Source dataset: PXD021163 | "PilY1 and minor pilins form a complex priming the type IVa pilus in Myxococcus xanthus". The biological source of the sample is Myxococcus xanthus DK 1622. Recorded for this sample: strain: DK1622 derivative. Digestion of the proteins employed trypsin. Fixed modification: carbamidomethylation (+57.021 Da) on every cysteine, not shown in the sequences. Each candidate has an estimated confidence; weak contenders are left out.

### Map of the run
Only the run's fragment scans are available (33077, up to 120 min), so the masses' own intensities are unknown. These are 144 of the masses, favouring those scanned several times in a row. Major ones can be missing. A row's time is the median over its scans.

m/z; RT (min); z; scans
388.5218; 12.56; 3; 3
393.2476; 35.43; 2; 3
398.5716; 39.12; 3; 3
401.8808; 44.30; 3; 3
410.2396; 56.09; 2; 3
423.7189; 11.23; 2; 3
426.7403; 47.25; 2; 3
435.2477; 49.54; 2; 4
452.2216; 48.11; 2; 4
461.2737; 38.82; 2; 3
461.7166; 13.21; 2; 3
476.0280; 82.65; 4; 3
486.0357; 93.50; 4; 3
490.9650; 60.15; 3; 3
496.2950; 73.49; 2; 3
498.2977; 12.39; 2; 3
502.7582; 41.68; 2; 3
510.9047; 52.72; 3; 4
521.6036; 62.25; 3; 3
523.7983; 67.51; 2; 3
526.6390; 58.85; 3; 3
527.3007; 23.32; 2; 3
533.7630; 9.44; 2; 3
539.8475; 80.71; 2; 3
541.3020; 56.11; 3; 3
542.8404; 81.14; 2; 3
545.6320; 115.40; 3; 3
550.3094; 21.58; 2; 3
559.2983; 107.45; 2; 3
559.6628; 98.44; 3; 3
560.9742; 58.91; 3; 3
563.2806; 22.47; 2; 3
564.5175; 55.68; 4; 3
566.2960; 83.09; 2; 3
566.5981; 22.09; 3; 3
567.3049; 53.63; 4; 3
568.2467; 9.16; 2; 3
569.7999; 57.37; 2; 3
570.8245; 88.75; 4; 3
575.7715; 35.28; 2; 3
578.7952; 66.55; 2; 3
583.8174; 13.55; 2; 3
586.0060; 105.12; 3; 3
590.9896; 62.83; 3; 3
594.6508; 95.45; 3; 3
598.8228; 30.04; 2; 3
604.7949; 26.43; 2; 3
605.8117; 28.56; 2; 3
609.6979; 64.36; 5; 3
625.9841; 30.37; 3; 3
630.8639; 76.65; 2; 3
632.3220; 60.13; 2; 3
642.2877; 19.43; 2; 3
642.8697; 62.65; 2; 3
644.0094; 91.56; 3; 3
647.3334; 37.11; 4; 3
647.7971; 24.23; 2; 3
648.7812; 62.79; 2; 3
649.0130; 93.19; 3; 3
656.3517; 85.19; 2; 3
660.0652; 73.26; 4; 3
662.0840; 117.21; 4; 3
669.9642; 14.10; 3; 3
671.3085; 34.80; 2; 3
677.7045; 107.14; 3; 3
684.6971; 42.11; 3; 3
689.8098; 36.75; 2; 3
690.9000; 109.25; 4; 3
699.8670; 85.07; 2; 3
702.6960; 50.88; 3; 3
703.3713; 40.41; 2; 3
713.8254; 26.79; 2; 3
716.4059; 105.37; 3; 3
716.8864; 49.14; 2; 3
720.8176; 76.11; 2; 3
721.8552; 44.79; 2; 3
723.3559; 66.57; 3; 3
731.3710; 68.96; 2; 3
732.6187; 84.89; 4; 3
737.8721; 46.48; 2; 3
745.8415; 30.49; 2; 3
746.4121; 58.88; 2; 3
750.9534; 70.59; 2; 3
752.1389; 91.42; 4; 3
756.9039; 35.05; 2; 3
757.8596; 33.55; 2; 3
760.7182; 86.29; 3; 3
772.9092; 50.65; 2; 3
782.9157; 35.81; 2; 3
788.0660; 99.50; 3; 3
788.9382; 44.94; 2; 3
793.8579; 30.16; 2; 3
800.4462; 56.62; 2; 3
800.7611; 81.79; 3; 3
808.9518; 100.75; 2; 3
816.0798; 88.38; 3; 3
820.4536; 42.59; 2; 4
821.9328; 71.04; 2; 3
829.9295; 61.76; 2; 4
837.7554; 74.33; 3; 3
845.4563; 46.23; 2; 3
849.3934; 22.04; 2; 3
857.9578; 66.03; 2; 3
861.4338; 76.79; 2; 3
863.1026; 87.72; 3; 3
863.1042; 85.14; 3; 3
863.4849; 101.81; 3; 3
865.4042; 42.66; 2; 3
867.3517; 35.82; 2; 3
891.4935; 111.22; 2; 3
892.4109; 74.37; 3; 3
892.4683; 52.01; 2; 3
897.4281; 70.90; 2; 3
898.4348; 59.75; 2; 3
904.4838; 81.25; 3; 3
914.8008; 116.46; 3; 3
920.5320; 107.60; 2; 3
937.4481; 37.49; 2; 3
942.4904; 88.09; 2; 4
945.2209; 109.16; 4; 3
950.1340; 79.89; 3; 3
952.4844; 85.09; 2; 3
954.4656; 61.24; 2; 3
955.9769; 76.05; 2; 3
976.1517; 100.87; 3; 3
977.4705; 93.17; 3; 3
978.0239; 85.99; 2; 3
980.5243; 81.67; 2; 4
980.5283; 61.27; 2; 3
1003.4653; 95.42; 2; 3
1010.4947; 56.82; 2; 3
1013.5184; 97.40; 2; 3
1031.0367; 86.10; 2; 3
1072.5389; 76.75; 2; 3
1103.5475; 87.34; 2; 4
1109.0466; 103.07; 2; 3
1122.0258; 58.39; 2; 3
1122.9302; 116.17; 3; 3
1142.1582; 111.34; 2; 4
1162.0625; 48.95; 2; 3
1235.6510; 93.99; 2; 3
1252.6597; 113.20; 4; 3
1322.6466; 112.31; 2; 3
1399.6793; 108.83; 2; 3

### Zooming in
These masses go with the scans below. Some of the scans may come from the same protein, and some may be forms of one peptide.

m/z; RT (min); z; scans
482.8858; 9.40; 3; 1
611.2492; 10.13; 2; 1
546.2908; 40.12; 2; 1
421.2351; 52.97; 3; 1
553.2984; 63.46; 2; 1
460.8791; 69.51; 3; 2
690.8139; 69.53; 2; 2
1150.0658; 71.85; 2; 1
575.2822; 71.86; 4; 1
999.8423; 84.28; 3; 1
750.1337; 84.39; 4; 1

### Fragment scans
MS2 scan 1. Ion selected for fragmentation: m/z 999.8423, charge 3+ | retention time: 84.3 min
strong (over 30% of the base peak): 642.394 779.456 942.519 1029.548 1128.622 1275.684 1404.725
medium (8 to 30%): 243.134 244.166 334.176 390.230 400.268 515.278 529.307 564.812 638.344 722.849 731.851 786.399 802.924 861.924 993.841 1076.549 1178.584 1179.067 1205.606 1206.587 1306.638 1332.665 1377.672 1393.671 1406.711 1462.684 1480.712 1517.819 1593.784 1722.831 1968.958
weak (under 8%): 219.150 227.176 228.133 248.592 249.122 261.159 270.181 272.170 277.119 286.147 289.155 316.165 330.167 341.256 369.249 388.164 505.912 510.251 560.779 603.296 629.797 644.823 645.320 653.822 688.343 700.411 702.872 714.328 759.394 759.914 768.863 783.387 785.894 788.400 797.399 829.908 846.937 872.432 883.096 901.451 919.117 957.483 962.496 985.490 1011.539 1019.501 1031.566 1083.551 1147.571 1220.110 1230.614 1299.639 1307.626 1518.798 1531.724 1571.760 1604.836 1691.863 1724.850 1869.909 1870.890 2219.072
Possible peptides:
- SVFPIRDFNETSSLEFVSYHLERPK (confidence 0.99)
From: DNA-directed RNA polymerase subunit beta (rpoB, Q1D7U3)
Interpreted peaks: 243.134 int. LE; 244.166 y2; 249.122 int. EF-CO; 277.119 int. EF; 316.165 b3-H2O; 330.167 int. SLE; 334.176 b3; 388.164 int. SYH; 390.230 y6++; 400.268 y3; 515.278 y8++; 529.307 y4; 564.812 y9++; 603.296 b10++; 638.344 y10++; 642.394 y5; 644.823 b11-H2O++; 645.320 b11-NH3++; 653.822 b11++; 688.343 b12-H2O++; 700.411 b6; 702.872 y11++; 731.851 b13-H2O++; 759.394 y12++; 779.456 y6; 788.400 b14-H2O++; 797.399 b14++; 802.924 y13++; 861.924 b15++; 942.519 y7; 962.496 b8; 993.841 precursor-H2O+++; 1011.539 y8-H2O; 1019.501 b18-H2O++; 1029.548 y8; 1076.549 b9; 1128.622 y9; 1178.584 b20++; 1205.606 b10; 1275.684 y10; 1299.639 b22++; 1306.638 b11; 1332.665 y22++; 1377.672 b23++; 1393.671 b12; 1404.725 y11; 1462.684 b13-H2O; 1480.712 b13; 1517.819 y12; 1593.784 b14; 1604.836 y13; 1691.863 y14; 1722.831 b15; 1869.909 b16; 1968.958 b17; 2219.072 b19

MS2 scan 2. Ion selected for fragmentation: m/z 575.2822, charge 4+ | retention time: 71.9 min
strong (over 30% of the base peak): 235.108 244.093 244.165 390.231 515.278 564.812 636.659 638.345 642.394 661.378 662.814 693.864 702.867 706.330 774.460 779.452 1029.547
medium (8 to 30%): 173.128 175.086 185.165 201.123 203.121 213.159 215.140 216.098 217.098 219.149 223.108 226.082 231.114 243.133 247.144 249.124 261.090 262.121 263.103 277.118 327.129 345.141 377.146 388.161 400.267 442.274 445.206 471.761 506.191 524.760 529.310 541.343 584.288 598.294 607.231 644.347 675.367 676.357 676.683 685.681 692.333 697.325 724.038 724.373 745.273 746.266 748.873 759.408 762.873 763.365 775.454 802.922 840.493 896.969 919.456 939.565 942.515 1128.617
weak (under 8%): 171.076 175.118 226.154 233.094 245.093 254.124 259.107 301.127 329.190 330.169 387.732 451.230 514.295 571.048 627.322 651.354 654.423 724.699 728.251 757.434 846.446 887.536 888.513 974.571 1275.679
Relative to scan 1, this peptide measures about 699.41 Da lighter. Shared peaks include that scan's y8++, y9, y9++, y10, y10++, y11++, y12++ and y13++. Shifted by that mass: that scan's b9 to 377.146 (b3 here), b10 to 506.191 (b4 here), b11 to 607.231 (b5 here).
Possible peptides:
- DFNETSSLEFVSYHLERPK (confidence 0.99)
From: DNA-directed RNA polymerase subunit beta (rpoB, Q1D7U3)
Interpreted peaks: 173.128 int. SL-CO; 201.123 int. SL; 215.140 int. LE-CO; 216.098 int. NE-CO; 219.149 int. FV-CO; 226.082 int. NE-H2O; 226.154 y2-H2O; 235.108 a2; 243.133 int. LE; 244.093 int. NE; 244.165 y2; 245.093 b2-H2O; 247.144 int. FV; 249.124 int. EF-CO; 259.107 int. EF-H2O; 262.121 int. FN; 263.103 b2; 277.118 int. EF; 327.129 int. NET-H2O; 330.169 int. SLE; 345.141 int. NET; 377.146 b3; 388.161 int. SYH; 390.231 y6++; 400.267 y3; 471.761 y7++; 506.191 b4; 515.278 y8++; 529.310 y4; 564.812 y9++; 607.231 b5; 638.345 y10++; 642.394 y5; 693.864 y11-H2O++; 702.867 y11++; 759.408 y12++; 779.452 y6; 802.922 y13++; 846.446 y14++; 896.969 y15++; 942.515 y7; 1029.547 y8; 1128.617 y9; 1275.679 y10

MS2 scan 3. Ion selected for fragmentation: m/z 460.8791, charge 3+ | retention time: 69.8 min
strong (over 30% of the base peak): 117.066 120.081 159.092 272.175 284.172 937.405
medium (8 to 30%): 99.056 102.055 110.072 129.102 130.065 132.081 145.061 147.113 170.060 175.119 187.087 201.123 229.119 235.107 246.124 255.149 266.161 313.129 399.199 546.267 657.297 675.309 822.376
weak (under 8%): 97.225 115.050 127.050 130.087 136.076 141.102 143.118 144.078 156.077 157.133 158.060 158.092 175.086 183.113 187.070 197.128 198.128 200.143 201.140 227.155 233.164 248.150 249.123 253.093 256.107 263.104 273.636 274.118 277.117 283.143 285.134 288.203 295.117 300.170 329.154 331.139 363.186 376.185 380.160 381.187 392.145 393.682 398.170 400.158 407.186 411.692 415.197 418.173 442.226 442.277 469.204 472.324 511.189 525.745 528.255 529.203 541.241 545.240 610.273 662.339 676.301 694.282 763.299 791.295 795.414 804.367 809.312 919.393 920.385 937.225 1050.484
Possible peptides:
- GSWIDFEFDHK (confidence 0.99)
From: DNA-directed RNA polymerase subunit beta (rpoB, Q1D7U3)
Interpreted peaks: 102.055 immonium E; 110.072 immonium H; 117.066 a2; 120.081 immonium F; 127.050 b2-H2O; 129.102 y1-H2O; 130.087 y1-NH3; 145.061 b2; 147.113 y1; 159.092 immonium W; 201.123 int. ID-CO; 229.119 int. ID; 235.107 int. DF-CO; 246.124 int. SW-CO; 249.123 int. FE-CO; 253.093 int. DH; 256.107 int. SW-H2O; 263.104 int. DF; 266.161 y2-H2O; 272.175 int. WI-CO; 273.636 y4++; 274.118 int. SW; 277.117 int. FE; 284.172 y2; 300.170 int. WI; 313.129 b3-H2O; 329.154 y5-H2O++; 331.139 b3; 376.185 int. IDF; 381.187 y3-H2O; 392.145 int. DFE; 399.199 y3; 400.158 int. FDH; 411.692 y6++; 415.197 int. WID; 469.204 y7++; 525.745 y8++; 528.255 y4-H2O; 529.203 int. EFDH; 541.241 b5-H2O; 546.267 y4; 610.273 y9-NH3++; 657.297 y5-H2O; 675.309 y5; 804.367 y6-H2O; 822.376 y6; 919.393 y7-H2O; 920.385 y7-NH3; 937.405 y7; 1050.484 y8

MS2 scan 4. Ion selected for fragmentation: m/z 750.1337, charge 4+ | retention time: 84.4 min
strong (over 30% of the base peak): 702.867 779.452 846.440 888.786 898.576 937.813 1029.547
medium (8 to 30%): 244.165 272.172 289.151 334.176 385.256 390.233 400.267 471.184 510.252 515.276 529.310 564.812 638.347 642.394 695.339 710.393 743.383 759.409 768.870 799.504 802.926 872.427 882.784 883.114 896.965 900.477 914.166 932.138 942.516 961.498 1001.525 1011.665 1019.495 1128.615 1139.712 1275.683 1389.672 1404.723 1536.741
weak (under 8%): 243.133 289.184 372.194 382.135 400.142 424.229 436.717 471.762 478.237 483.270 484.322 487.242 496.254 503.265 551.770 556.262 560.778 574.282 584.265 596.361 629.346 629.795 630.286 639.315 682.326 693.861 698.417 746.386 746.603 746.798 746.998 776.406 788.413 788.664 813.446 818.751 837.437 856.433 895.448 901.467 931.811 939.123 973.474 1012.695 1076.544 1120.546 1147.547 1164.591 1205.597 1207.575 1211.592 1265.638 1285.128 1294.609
The same neutral mass as scan 1, in a different charge state and at about the same time. The peaks in common include that scan's y9, y9++, y10, y10++, y11, y11++, y12++ and y13++.
Possible peptides:
- SVFPIRDFNETSSLEFVSYHLERPK (confidence 0.99)
From: DNA-directed RNA polymerase subunit beta (rpoB, Q1D7U3)
Interpreted peaks: 243.133 int. LE; 244.165 y2; 334.176 b3; 390.233 y6++; 400.267 y3; 471.762 y7++; 515.276 y8++; 529.310 y4; 564.812 y9++; 629.346 y10-H2O++; 638.347 y10++; 642.394 y5; 693.861 y11-H2O++; 702.867 y11++; 743.383 int. PIRDFN; 759.409 y12++; 779.452 y6; 802.926 y13++; 837.437 y14-H2O++; 846.440 y14++; 856.433 y21+++; 888.786 y22+++; 896.965 y15++; 937.813 y23+++; 942.516 y7; 1019.495 b18-H2O++; 1029.547 y8; 1076.544 b9; 1128.615 y9; 1205.597 b10; 1275.683 y10; 1404.723 y11

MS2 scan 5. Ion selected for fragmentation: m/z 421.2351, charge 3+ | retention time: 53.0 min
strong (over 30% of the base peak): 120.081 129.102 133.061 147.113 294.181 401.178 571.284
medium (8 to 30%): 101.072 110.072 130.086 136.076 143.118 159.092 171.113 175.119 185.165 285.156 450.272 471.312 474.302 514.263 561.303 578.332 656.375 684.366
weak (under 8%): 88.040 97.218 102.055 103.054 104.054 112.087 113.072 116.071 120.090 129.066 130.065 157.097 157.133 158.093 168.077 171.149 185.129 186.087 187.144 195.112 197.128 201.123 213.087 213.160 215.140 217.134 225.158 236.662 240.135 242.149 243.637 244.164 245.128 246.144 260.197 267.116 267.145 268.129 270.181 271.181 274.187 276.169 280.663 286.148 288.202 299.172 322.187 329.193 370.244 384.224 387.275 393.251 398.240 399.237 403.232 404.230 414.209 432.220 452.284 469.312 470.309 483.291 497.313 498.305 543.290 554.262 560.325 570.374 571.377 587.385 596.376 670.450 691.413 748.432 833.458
Possible peptides:
- REDLGLQGVFK (confidence 0.99)
From: DNA-directed RNA polymerase subunit beta (rpoB, Q1D7U3)
Interpreted peaks: 88.040 immonium D; 101.072 immonium Q; 102.055 immonium E; 112.087 immonium R-NH3; 120.081 immonium F; 129.102 y1-H2O; 130.086 y1-NH3; 143.118 int. LG-CO; 147.113 y1; 157.097 int. GV; 158.093 int. QG-CO; 171.113 int. LG; 186.087 int. QG; 197.128 y3++; 242.149 int. LQ; 276.169 y2-H2O; 285.156 int. QGV; 286.148 b2; 294.181 y2; 299.172 int. GLQ; 393.251 y3; 398.240 int. LQGV; 401.178 b3; 450.272 y4; 514.263 b4; 543.290 a5; 554.262 b5-NH3; 561.303 y5-NH3; 571.284 b5; 578.332 y5; 656.375 a6; 684.366 b6; 691.413 y6; 748.432 y7

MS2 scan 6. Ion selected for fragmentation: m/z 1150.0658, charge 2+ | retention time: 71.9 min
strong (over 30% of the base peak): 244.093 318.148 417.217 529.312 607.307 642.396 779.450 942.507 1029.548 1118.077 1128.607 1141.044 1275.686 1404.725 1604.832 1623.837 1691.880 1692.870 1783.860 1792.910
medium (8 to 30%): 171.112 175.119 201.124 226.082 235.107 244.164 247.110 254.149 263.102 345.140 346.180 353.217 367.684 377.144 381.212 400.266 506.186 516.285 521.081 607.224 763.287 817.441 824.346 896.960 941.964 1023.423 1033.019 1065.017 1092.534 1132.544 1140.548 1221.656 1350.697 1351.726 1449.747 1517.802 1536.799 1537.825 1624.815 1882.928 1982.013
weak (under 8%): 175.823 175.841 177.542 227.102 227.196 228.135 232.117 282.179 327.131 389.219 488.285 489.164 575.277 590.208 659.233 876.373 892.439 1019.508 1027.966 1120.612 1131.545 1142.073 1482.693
Possible peptides:
- DFNETSSLEFVSYHLERPK picked at isotope +1 (confidence 0.90)
From: DNA-directed RNA polymerase subunit beta (rpoB, Q1D7U3)
Interpreted peaks: 201.124 int. SL; 226.082 int. NE-H2O; 235.107 a2; 244.093 int. NE; 244.164 y2; 263.102 b2; 327.131 int. NET-H2O; 345.140 int. NET; 377.144 b3; 400.266 y3; 489.164 b4-NH3; 506.186 b4; 529.312 y4; 590.208 b5-NH3; 607.224 b5; 642.396 y5; 763.287 b7-H2O; 779.450 y6; 876.373 b8-H2O; 896.960 y15++; 942.507 y7; 1023.423 b9; 1027.966 b17++; 1029.548 y8; 1128.607 y9; 1140.548 precursor-H2O++; 1141.044 precursor-NH3++; 1275.686 y10; 1404.725 y11; 1517.802 y12; 1604.832 y13; 1691.880 y14; 1692.870 y14 13C; 1792.910 y15

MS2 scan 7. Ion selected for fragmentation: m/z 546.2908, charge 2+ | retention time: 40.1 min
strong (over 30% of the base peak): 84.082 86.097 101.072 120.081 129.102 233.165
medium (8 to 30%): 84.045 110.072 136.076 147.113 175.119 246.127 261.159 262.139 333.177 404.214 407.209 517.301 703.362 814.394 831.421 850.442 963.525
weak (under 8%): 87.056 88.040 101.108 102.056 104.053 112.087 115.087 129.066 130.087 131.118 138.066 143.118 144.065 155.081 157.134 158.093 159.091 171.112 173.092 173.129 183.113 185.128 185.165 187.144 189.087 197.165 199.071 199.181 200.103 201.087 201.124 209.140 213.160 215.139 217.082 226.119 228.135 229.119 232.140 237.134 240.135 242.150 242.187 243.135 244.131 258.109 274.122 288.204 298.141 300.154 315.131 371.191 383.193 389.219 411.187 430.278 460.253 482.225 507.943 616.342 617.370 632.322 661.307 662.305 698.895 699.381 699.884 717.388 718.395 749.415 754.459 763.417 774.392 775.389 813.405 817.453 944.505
Possible peptides:
- FLQADIAADK (confidence 0.99)
From: DNA-directed RNA polymerase subunit beta (rpoB, Q1D7U3)
Interpreted peaks: 84.045 immonium Q-NH3; 84.082 immonium K-NH3; 86.097 immonium L/I; 88.040 immonium D; 101.072 immonium Q; 101.108 immonium K; 120.081 immonium F; 129.102 y1-H2O; 130.087 y1-NH3; 147.113 y1; 157.134 int. IA-CO; 185.128 int. IA; 200.103 int. QA; 201.124 int. DI-CO; 229.119 int. DI; 233.165 a2; 242.150 int. LQ; 244.131 y2-H2O; 258.109 int. AAD; 261.159 b2; 262.139 y2; 300.154 int. ADI; 315.131 int. QAD; 333.177 y3; 371.191 int. ADIA; 389.219 b3; 404.214 y4; 407.209 y8-H2O++; 460.253 b4; 517.301 y5; 632.322 y6; 703.362 y7; 814.394 y8-NH3; 831.421 y8; 944.505 y9

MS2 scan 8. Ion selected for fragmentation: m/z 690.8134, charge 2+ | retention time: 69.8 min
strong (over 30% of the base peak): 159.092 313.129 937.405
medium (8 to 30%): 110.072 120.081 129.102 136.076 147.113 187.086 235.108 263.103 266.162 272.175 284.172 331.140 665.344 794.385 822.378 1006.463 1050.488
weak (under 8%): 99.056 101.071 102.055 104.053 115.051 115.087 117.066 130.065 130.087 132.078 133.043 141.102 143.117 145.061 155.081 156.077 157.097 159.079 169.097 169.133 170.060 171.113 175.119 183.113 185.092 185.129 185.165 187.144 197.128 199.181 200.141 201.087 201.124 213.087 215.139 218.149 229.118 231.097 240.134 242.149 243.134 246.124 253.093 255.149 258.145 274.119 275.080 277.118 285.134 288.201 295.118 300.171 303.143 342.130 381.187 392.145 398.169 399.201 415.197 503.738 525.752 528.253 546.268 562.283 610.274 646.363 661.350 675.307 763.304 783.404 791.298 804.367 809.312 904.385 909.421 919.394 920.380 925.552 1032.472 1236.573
The same neutral mass as scan 3, in a different charge state and at about the same time. The peaks in common include that scan's y2, y3, y4, y5, y6, y7, y8 and y8++.
Possible peptides:
- GSWIDFEFDHK (confidence 0.99)
From: DNA-directed RNA polymerase subunit beta (rpoB, Q1D7U3)
Interpreted peaks: 102.055 immonium E; 110.072 immonium H; 117.066 a2; 120.081 immonium F; 129.102 y1-H2O; 130.087 y1-NH3; 145.061 b2; 147.113 y1; 159.092 immonium W; 201.124 int. ID-CO; 229.118 int. ID; 235.108 int. DF-CO; 246.124 int. SW-CO; 253.093 int. DH; 263.103 int. DF; 266.162 y2-H2O; 272.175 int. WI-CO; 274.119 int. SW; 277.118 int. FE; 284.172 y2; 300.171 int. WI; 303.143 a3; 313.129 b3-H2O; 331.140 b3; 381.187 y3-H2O; 392.145 int. DFE; 399.201 y3; 415.197 int. WID; 525.752 y8++; 528.253 y4-H2O; 546.268 y4; 610.274 y9-NH3++; 675.307 y5; 804.367 y6-H2O; 822.378 y6; 919.394 y7-H2O; 920.380 y7-NH3; 937.405 y7; 1032.472 y8-H2O; 1050.488 y8; 1236.573 y9

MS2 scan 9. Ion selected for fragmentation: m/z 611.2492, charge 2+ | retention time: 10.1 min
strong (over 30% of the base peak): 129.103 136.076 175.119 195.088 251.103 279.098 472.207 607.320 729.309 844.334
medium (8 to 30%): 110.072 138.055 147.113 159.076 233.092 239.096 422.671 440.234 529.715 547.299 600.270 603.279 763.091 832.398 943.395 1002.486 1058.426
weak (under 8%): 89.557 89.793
Possible peptides:
- YDVDECHQR (confidence 0.99)
From: DNA-directed RNA polymerase subunit beta (rpoB, Q1D7U3)
Interpreted peaks: 110.072 immonium H; 136.076 immonium Y; 175.119 y1; 251.103 a2; 279.098 b2; 422.671 y6++; 440.234 y3; 472.207 y7++; 529.715 y8++; 600.270 y4; 729.309 y5; 844.334 y6; 943.395 y7; 1058.426 y8

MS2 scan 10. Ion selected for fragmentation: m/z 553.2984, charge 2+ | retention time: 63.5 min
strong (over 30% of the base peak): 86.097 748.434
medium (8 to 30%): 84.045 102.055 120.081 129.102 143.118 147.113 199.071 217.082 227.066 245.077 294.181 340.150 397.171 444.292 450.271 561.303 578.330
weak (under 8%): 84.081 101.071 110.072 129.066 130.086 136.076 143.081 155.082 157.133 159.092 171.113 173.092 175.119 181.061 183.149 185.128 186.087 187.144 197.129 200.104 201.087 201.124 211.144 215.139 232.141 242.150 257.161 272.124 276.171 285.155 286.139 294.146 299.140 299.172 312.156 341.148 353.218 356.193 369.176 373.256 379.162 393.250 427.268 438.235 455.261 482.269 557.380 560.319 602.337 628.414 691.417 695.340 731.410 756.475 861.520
Relative to scan 5, this peptide measures about 156.10 Da lighter. Shared peaks include that scan's y1, y2, y3, y4, y5, y6 and y7. Shifted by that mass: scan 5's b3 to 245.077 (b2 here).
Possible peptides:
- EDLGLQGVFK (confidence 0.99)
From: DNA-directed RNA polymerase subunit beta (rpoB, Q1D7U3)
Interpreted peaks: 84.045 immonium E-H2O; 84.081 immonium K-NH3; 86.097 immonium L/I; 101.071 immonium Q; 102.055 a1; 120.081 immonium F; 129.102 y1-H2O; 130.086 y1-NH3; 143.118 int. LG-CO; 147.113 y1; 171.113 int. LG; 186.087 int. QG; 217.082 a2; 227.066 b2-H2O; 242.150 int. LQ; 245.077 b2; 276.171 y2-H2O; 285.155 int. QGV; 286.139 int. DLG; 294.181 y2; 299.172 int. GLQ; 340.150 b3-H2O; 356.193 int. GLQG; 393.250 y3; 397.171 b4-H2O; 450.271 y4; 561.303 y5-NH3; 578.330 y5; 691.417 y6; 695.340 b7-H2O; 731.410 y7-NH3; 748.434 y7; 861.520 y8

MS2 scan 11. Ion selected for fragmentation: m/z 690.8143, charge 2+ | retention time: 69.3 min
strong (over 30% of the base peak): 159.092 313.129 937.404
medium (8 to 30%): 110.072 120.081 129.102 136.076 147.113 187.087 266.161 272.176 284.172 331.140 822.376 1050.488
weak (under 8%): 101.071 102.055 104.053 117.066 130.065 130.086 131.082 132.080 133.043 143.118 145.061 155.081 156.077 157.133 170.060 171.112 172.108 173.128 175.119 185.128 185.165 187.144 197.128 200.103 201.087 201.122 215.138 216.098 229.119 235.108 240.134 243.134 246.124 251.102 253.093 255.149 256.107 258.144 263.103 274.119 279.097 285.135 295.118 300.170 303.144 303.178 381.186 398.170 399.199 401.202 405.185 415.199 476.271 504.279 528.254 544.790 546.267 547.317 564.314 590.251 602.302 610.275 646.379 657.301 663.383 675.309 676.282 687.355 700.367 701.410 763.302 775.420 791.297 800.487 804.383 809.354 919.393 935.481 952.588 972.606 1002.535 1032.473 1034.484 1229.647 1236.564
Same neutral mass as scan 3, at another charge and at about the same time. Shared peaks include scan 3's y1, y2, y3, y4, y5, y6, y7 and y8.
Possible peptides:
- GSWIDFEFDHK (confidence 0.99)
From: DNA-directed RNA polymerase subunit beta (rpoB, Q1D7U3)
Interpreted peaks: 102.055 immonium E; 110.072 immonium H; 117.066 a2; 120.081 immonium F; 129.102 y1-H2O; 130.086 y1-NH3; 145.061 b2; 147.113 y1; 159.092 immonium W; 201.122 int. ID-CO; 229.119 int. ID; 235.108 int. DF-CO; 246.124 int. SW-CO; 253.093 int. DH; 256.107 int. SW-H2O; 263.103 int. DF; 266.161 y2-H2O; 272.176 int. WI-CO; 274.119 int. SW; 284.172 y2; 300.170 int. WI; 303.144 a3; 313.129 b3-H2O; 331.140 b3; 381.186 y3-H2O; 399.199 y3; 415.199 int. WID; 528.254 y4-H2O; 546.267 y4; 610.275 y9-NH3++; 657.301 y5-H2O; 675.309 y5; 822.376 y6; 919.393 y7-H2O; 937.404 y7; 1032.473 y8-H2O; 1050.488 y8; 1236.564 y9

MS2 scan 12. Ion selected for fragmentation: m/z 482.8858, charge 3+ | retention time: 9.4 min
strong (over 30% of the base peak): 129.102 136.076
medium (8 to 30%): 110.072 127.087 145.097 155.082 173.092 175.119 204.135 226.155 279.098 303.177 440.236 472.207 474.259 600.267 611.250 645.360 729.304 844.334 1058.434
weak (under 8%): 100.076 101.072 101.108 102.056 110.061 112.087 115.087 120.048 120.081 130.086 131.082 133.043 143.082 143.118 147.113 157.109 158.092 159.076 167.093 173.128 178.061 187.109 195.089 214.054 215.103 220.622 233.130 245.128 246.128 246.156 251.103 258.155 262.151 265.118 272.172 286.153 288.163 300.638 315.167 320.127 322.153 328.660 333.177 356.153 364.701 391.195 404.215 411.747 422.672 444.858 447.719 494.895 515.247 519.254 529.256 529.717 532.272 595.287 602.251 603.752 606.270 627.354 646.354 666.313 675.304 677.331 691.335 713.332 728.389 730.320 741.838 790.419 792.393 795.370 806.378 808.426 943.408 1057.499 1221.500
Against scan 9, this peptide measures about 225.15 Da heavier. Recurring here: that scan's y4, y5, y6, y6++, y7, y7++, y8 and y8++.
Possible peptides:
- PKYDVDECHQR (confidence 0.99)
From: DNA-directed RNA polymerase subunit beta (rpoB, Q1D7U3)
Interpreted peaks: 101.072 immonium Q; 101.108 immonium K; 102.056 immonium E; 110.072 immonium H; 112.087 immonium R-NH3; 133.043 immonium C(cam); 136.076 immonium Y; 157.109 y1-H2O; 158.092 y1-NH3; 175.119 y1; 220.622 y3++; 226.155 b2; 286.153 y2-NH3; 300.638 y4++; 303.177 y2; 356.153 y5-H2O++; 422.672 y6++; 440.236 y3; 472.207 y7++; 529.717 y8++; 600.267 y4; 602.251 y9-H2O++; 611.250 y9++; 675.304 y10++; 729.304 y5; 844.334 y6; 943.408 y7; 1058.434 y8; 1221.500 y9

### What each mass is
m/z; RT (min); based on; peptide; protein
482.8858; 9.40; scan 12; PKYDVDECHQR; rpoB
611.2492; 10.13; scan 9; YDVDECHQR; rpoB
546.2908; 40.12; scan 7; FLQADIAADK; rpoB
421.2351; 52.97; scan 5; REDLGLQGVFK; rpoB
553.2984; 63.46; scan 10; EDLGLQGVFK; rpoB
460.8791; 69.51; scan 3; GSWIDFEFDHK; rpoB
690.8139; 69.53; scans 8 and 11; GSWIDFEFDHK; rpoB
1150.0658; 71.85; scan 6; DFNETSSLEFVSYHLERPK picked at isotope +1; rpoB
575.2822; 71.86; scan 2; DFNETSSLEFVSYHLERPK; rpoB
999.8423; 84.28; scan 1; SVFPIRDFNETSSLEFVSYHLERPK; rpoB
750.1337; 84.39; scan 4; SVFPIRDFNETSSLEFVSYHLERPK; rpoB

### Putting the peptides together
- Scans 1, 2, 3, 4, 5, 6, 7, 8, 9, 10, 11 and 12: 8 peptides of DNA-directed RNA polymerase subunit beta (rpoB, Q1D7U3). These scans cover residues 38-92 and 187-197 of its 1408 residues.